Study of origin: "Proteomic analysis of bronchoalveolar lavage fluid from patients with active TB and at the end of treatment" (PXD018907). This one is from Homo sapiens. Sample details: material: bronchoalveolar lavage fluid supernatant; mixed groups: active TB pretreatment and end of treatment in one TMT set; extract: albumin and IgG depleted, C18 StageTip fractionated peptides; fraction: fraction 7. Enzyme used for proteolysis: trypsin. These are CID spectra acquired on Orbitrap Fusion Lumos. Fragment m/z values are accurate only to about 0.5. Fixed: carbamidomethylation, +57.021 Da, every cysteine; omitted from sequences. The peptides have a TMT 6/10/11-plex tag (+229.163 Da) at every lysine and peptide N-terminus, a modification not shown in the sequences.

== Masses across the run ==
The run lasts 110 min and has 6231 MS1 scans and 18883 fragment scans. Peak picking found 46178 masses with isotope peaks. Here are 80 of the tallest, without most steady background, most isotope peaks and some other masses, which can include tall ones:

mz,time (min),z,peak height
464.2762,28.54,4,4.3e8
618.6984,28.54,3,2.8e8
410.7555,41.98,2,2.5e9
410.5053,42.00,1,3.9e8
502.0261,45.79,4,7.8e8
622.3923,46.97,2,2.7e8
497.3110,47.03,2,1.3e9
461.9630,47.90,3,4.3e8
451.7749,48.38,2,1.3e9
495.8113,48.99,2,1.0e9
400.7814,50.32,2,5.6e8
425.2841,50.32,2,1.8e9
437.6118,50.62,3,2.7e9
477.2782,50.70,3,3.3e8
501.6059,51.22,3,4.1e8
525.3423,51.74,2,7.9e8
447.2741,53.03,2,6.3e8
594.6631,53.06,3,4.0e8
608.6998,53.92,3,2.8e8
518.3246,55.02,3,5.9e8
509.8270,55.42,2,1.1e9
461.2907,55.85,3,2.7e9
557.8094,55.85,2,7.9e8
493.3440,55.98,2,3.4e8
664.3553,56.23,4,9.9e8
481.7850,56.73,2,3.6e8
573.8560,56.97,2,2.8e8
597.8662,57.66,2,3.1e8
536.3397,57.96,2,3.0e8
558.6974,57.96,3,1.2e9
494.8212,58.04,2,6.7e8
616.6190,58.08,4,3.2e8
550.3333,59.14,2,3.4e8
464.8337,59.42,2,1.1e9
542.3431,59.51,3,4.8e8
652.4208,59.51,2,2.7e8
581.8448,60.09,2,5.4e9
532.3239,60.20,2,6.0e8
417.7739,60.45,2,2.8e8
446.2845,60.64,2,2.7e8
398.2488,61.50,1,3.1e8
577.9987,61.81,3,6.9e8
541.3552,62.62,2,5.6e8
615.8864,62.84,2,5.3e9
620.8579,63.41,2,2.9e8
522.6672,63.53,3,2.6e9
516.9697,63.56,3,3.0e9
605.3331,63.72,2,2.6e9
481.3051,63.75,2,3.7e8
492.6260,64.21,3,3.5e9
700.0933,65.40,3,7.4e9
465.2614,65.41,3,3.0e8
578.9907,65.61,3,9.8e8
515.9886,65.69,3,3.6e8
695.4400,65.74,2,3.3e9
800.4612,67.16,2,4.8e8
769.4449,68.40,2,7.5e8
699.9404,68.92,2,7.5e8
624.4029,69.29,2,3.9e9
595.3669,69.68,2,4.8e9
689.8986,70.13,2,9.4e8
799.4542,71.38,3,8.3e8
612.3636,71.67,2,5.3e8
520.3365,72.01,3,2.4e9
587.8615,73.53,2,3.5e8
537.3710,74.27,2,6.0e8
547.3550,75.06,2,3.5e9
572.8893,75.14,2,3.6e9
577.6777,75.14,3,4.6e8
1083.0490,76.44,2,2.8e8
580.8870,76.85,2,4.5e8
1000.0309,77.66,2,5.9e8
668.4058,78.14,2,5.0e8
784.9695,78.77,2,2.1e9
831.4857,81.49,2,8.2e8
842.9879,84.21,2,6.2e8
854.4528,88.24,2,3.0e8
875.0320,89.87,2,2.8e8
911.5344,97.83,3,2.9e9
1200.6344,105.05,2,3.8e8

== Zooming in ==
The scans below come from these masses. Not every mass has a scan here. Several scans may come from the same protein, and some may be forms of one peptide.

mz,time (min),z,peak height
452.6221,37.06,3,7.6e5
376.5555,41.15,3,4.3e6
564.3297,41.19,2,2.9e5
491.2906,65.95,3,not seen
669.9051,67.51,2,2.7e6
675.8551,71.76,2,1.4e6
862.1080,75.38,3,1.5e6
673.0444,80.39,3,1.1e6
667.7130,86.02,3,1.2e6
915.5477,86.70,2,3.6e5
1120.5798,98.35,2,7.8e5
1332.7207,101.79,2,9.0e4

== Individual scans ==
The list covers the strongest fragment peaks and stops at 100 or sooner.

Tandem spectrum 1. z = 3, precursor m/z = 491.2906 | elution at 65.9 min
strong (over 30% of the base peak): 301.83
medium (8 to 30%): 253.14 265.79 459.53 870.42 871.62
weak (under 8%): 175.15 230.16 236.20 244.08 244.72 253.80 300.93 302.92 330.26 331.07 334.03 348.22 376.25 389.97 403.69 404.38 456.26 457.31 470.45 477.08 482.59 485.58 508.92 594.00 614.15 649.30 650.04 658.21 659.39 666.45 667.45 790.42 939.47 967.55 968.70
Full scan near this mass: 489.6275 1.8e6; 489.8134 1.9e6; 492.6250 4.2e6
What each peak is:
mz,ion
456.26,y4
666.45,y6 +PL
870.42,y8 +GF
244.08,b2++ +TR
301.83,b3++ +N(+0.98)
659.39,b4 +G
403.69,b5++ +F
508.92,b7++ +PL
614.15,b9++ +PL
459.53,a2
485.58,parent-H2O+++
457.31,y4 isotope
Top candidate: TRN(+0.98)GFPLPLAR (confidence 99%)

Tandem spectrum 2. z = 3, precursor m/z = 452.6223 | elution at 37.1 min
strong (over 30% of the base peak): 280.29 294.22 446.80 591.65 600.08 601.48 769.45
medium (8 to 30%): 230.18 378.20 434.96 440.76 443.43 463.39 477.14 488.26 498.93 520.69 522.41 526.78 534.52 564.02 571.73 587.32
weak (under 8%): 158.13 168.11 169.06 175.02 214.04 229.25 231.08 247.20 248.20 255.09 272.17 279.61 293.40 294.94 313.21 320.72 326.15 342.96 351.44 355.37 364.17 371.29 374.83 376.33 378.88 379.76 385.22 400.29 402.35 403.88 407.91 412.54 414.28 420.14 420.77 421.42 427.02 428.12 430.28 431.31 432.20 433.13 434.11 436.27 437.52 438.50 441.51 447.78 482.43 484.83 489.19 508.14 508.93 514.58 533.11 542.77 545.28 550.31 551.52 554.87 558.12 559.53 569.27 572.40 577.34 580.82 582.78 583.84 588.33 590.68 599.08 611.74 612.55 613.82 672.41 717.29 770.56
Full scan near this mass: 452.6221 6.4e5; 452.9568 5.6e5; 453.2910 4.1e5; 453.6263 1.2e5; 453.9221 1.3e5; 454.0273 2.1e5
What each peak is:
mz,ion
431.31,y4
488.26,y5 +G
601.48,y6 +L
672.41,y7 +A
769.45,y8 +P
587.32,b1 +K
294.22,b1++
378.20,b3++ +PA
434.96,b4++ +L
463.39,b5++ +G
498.93,b6++ +A
534.52,b7++ +A
591.65,b8++ +N
446.80,parent-H2O+++
489.19,y5 isotope
588.33,b1 isotope
770.56,y8 isotope
Top candidate: KPALGAANR (confidence 99%)

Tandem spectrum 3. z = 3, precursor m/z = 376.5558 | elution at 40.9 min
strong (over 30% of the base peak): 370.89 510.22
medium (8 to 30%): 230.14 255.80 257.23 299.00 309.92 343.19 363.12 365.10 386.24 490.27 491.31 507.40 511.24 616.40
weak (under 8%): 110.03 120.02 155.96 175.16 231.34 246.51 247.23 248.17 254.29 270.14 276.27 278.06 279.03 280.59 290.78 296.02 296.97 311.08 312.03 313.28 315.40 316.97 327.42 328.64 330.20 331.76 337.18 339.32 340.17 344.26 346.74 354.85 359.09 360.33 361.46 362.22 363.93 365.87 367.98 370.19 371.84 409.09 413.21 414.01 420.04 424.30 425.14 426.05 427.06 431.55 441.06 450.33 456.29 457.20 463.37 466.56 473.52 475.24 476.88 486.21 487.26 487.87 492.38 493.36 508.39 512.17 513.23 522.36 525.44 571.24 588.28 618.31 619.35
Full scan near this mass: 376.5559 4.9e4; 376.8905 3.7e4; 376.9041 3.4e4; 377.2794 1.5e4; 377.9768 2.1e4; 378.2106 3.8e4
What each peak is:
mz,ion
312.03,y2 +HR
413.21,y3 +T
510.22,y4 +P
255.80,y4++
343.19,b1 +L
490.27,b2 +F
618.31,b3 +Q
370.89,parent-H2O+++
Top candidate: LFQPTHR (confidence 95%)

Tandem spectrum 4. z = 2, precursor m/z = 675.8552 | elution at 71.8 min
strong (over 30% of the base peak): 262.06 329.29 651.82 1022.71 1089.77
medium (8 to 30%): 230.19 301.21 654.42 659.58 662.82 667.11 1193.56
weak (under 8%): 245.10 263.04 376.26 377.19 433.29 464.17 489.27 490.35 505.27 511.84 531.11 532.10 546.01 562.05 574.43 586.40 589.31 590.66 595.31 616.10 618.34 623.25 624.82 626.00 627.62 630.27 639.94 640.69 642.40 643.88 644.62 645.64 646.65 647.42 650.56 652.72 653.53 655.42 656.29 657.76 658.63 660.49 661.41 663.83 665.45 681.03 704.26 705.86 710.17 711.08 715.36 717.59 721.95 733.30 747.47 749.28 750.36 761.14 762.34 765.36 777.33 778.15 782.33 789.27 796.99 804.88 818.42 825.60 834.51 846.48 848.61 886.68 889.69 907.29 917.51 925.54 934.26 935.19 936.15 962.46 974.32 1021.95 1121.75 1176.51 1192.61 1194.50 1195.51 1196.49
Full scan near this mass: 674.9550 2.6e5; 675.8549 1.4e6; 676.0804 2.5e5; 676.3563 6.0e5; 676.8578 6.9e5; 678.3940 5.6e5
What each peak is:
mz,ion
262.06,y2 +SR
505.27,y5 +AGD
618.34,y6 +L
765.36,y7 +F
925.54,y8 +C
1022.71,y9 +P
329.29,b1 +V
586.40,b3 +PC
733.30,b4 +F
846.48,b5 +L
917.51,b6 +A
1089.77,b8 +GD
1176.51,b9 +S
245.10,y2-NH3
715.36,b4-H2O
301.21,a1
667.11,parent-H2O++
Top candidate: VPCFLAGDSR (confidence 99%)

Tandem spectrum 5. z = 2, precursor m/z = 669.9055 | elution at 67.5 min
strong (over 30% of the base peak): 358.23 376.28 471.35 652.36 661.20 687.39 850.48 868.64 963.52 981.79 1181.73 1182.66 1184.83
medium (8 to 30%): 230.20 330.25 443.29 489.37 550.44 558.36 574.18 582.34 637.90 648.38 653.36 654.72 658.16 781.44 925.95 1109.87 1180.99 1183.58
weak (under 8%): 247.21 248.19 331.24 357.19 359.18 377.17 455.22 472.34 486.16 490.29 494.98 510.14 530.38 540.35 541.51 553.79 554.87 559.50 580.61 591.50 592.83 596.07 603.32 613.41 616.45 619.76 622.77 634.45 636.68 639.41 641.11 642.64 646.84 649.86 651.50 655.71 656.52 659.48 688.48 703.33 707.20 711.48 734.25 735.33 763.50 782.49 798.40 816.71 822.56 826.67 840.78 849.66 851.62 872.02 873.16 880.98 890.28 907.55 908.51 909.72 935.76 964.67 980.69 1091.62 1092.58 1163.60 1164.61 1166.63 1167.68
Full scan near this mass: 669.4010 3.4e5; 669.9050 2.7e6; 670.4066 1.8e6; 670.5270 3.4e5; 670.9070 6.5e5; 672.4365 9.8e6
What each peak is:
mz,ion
376.28,y1 +K
489.37,y2 +L
652.36,y3 +Y
781.44,y4 +E
868.64,y5 +S
981.79,y6 +L
358.23,b1 +Q
471.35,b2 +L
558.36,b3 +S
687.39,b4 +E
850.48,b5 +Y
963.52,b6 +L
634.45,y3-H2O
763.50,y4-H2O
540.35,b3-H2O
330.25,a1
443.29,a2
530.38,a3
661.20,parent-H2O++
377.17,y1 isotope
490.29,y2 isotope
559.50,b3 isotope
653.36,y3 isotope
688.48,b4 isotope
782.49,y4 isotope
851.62,b5 isotope
964.67,b6 isotope
Top candidate: QLSEYLK (confidence 99%)

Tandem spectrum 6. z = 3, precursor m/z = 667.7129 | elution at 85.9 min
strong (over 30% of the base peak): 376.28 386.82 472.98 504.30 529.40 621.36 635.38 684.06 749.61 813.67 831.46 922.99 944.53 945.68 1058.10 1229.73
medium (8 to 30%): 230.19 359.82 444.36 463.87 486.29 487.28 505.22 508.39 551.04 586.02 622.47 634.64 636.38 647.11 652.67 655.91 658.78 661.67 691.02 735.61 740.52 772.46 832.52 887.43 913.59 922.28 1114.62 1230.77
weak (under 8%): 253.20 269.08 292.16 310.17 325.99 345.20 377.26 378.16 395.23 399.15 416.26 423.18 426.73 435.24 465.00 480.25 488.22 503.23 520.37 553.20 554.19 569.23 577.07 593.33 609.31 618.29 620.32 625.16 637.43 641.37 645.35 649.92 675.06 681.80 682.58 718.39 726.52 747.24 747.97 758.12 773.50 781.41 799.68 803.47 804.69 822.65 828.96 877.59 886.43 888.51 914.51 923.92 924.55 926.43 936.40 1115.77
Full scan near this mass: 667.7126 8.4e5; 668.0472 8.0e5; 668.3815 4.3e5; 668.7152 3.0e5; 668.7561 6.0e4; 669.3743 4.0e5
What each peak is:
mz,ion
376.28,y1 +K
504.30,y2 +Q
635.38,y3 +M
772.46,y4 +H
386.82,y4++
887.43,y5 +D
444.36,y5++
586.02,y8++ +LLG
691.02,y10++ +PI
828.96,y12++ +YL
345.20,b1 +D
508.39,b2 +Y
621.36,b3 +L
718.39,b4 +P
359.82,b4++
831.46,b5 +I
1114.62,b8 +LLG
1229.73,b9 +D
684.06,b10++ +H
749.61,b11++ +M
813.67,b12++ +Q
486.29,y2-H2O
487.28,y2-NH3
740.52,b11-H2O++
480.25,a2
593.33,a3
463.87,b6-H2O++ or y6-H2O++
472.98,b6++ or y6++
529.40,y7++ or b7++
944.53,y6 or b6
661.67,parent-H2O+++
377.26,y1 isotope
488.22,y2-NH3 isotope
505.22,y2 isotope
622.47,b3 isotope
636.38,y3 isotope
773.50,y4 isotope
832.52,b5 isotope
888.51,y5 isotope
1115.77,b8 isotope
1230.77,b9 isotope
Top candidate: DYLPILLGDHMQK (confidence 99%)

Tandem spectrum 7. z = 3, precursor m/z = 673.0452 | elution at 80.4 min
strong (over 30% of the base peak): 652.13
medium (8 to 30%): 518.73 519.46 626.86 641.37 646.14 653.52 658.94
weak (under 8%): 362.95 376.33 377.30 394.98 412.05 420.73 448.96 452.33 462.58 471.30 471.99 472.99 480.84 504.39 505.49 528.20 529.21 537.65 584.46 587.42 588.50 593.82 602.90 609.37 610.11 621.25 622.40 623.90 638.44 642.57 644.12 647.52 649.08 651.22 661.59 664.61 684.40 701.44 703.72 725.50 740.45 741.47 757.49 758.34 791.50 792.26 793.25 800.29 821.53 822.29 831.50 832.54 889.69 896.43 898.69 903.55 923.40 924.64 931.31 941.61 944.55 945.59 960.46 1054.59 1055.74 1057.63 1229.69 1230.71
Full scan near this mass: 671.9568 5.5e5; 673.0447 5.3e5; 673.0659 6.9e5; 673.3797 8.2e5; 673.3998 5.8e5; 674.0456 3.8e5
Compared with scan 6, this peptide measures about 16.00 Da heavier. Shared peaks include scan 6's b3, b5, y1 and y2. Shifted by that mass, divided by the ion's charge: scan 6's y4++ to 394.98, y8++ to 593.82.
What each peak is:
mz,ion
376.33,y1 +K
504.39,y2 +Q
394.98,y4++ +HM(+15.99)
593.82,y8++
621.25,b3 +DYL
831.50,b5 +PI
944.55,b6 +L
641.37,y9-H2O++
377.30,y1 isotope
622.40,b3 isotope
832.54,b5 isotope
945.59,b6 isotope
Top candidate: DYLPILLGDHM(+15.99)QK (confidence 99%)

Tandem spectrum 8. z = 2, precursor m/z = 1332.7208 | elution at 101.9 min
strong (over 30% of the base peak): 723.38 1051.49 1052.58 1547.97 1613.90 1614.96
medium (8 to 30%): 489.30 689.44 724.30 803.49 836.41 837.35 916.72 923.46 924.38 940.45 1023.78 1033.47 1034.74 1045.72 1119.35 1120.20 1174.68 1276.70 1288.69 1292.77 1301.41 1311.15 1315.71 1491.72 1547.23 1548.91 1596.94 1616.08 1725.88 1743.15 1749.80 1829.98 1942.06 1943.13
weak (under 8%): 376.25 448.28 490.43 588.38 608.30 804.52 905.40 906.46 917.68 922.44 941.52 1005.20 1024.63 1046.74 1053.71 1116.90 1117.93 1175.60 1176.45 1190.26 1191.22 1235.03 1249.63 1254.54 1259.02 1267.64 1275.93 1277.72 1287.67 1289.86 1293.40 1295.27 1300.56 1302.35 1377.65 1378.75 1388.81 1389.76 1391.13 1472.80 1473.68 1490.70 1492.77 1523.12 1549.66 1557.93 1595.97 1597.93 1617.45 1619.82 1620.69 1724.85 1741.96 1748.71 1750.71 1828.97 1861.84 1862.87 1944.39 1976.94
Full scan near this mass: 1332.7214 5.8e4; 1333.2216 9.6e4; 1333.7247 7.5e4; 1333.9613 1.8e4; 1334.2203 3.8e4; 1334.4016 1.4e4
What each peak is:
mz,ion
376.25,y1 +K
489.30,y2 +L
588.38,y3 +V
689.44,y4 +T
803.49,y5 +N
916.72,y6 +L
1045.72,y7 +E
1174.68,y8 +E
1287.67,y9 +L
1388.81,y10 +T
1613.90,y12 +PQ
1741.96,y13 +Q
1828.97,y14 +S
1942.06,y15 +L
448.28,b2 +AF
608.30,b3 +C
723.38,b4 +D
836.41,b5 +L
923.46,b6 +S
1051.49,b7 +Q
1276.70,b9 +PQ
1377.65,b10 +T
1490.70,b11 +L
1619.82,b12 +E
1748.71,b13 +E
1861.84,b14 +L
1595.97,y12-H2O
1596.94,y12-NH3
905.40,b6-H2O
1033.47,b7-H2O
1472.80,b11-H2O
1473.68,b11-NH3
490.43,y2 isotope
724.30,b4 isotope
917.68,y6 isotope
1046.74,y7 isotope
1052.58,b7 isotope
1175.60,y8 isotope
1277.72,b9 isotope
1389.76,y10 isotope
1597.93,y12-NH3 isotope
1862.87,b14 isotope
Top candidate: AFCDLSQPQTLEELNTVLK (confidence 99%)

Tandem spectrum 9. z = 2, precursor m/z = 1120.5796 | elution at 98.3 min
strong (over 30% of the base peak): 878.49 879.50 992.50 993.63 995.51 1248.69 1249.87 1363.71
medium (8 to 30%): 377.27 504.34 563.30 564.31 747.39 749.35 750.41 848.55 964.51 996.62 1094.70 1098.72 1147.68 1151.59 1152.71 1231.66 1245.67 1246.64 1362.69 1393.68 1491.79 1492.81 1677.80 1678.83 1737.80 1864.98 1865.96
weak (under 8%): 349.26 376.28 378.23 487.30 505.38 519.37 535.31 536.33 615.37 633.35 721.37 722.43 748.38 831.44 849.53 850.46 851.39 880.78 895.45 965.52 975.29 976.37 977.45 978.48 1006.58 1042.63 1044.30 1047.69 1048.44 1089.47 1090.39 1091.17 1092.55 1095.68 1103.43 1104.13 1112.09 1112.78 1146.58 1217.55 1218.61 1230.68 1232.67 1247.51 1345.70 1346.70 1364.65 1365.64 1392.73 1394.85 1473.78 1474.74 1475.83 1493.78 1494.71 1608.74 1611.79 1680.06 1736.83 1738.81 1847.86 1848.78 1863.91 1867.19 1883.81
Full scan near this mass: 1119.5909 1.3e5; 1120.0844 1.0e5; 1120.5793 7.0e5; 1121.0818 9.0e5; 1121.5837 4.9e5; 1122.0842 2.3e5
What each peak is:
mz,ion
376.28,y1 +K
504.34,y2 +Q
633.35,y3 +E
747.39,y4 +N
848.55,y5 +T
995.51,y6 +F
1094.70,y7 +V
1151.59,y8 +G
1248.69,y9 +P
1362.69,y10 +N
1491.79,y11 +E
1677.80,y12 +W
1863.91,y13 +W
377.27,b1 +F
563.30,b2 +W
749.35,b3 +W
878.49,b4 +E
992.50,b5 +N
1089.47,b6 +P
1146.58,b7 +G
1245.67,b8 +V
1392.73,b9 +F
1493.78,b10 +T
1736.83,b12 +NE
1864.98,b13 +Q
487.30,y2-NH3
615.37,y3-H2O
831.44,y5-NH3
978.48,y6-NH3
1230.68,y9-H2O
1231.66,y9-NH3
1345.70,y10-NH3
1473.78,y11-H2O
1474.74,y11-NH3
1847.86,b13-NH3
349.26,a1
535.31,a2
721.37,a3
964.51,a5
378.23,b1 isotope
505.38,y2 isotope
564.31,b2 isotope
748.38,y4 isotope
750.41,b3 isotope
849.53,y5 isotope
996.62,y6 isotope
1095.68,y7 isotope
1232.67,y9-NH3 isotope
1346.70,y10-NH3 isotope
1494.71,b10 isotope
1848.78,b13-NH3 isotope
1865.96,b13 isotope
Top candidate: FWWENPGVFTNEQK (confidence 99%)

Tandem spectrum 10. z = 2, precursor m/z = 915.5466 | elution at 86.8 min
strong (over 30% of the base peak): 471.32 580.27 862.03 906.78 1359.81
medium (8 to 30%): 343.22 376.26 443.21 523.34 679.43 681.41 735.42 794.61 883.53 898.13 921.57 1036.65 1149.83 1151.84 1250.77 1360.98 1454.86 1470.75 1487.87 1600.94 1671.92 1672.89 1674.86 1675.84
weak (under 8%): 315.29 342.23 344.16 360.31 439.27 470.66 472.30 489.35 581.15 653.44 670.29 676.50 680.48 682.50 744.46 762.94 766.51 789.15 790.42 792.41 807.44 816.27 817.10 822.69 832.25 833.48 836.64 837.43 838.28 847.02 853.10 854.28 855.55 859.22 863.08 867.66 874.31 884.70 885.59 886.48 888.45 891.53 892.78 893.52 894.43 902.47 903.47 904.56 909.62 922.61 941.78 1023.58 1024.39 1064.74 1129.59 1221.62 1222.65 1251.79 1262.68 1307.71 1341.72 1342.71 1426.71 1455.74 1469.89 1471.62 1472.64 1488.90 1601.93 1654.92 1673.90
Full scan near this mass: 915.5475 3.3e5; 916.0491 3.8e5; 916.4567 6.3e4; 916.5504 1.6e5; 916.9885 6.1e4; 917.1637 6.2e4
What each peak is:
mz,ion
376.26,y1 +K
523.34,y2 +F
580.27,y3 +G
679.43,y4 +V
807.44,y5 +Q
921.57,y6 +N
1036.65,y7 +D
1149.83,y8 +L
1262.68,y9 +L
1359.81,y10 +P
1487.87,y11 +Q
744.46,y11++
343.22,b1 +L
471.32,b2 +Q
681.41,b4 +PL
794.61,b5 +L
909.62,b6 +D
1023.58,b7 +N
1151.84,b8 +Q
1250.77,b9 +V
1307.71,b10 +G
1454.86,b11 +F
790.42,y5-NH3
904.56,y6-NH3
1341.72,y10-H2O
1469.89,y11-H2O
1470.75,y11-NH3
735.42,y11-H2O++
891.53,b6-H2O
315.29,a1
443.21,a2
653.44,a4
766.51,a5
906.78,parent-H2O++
472.30,b2 isotope
581.15,y3 isotope
682.50,b4 isotope
922.61,y6 isotope
1024.39,b7 isotope
1251.79,b9 isotope
1360.98,y10 isotope
1455.74,b11 isotope
1471.62,y11-NH3 isotope
1488.90,y11 isotope
Top candidate: LQPLLDNQVGFK (confidence 99%)

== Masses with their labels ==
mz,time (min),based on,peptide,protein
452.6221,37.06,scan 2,KPALGAANR,LPO
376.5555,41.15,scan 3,LFQPTHR,LPO
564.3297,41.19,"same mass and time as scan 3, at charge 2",LFQPTHR,LPO
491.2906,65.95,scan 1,TRN(+0.98)GFPLPLAR,LPO
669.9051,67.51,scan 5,QLSEYLK,LPO
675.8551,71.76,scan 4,VPCFLAGDSR,LPO
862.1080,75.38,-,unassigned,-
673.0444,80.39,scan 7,DYLPILLGDHM(+15.99)QK,LPO
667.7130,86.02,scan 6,DYLPILLGDHMQK,LPO
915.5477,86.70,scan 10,LQPLLDNQVGFK,PSMB1
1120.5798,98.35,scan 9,FWWENPGVFTNEQK,LPO
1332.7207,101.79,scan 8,AFCDLSQPQTLEELNTVLK,LPO

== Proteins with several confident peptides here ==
- Scans 1, 2, 3, 4, 5, 6, 7, 8 and 9: 8 peptides of Lactoperoxidase (LPO, P22079). These scans cover residues 69-75, 150-158, 183-193, 363-372, 428-440, 538-544, 571-589 and 645-658 of its 712 residues.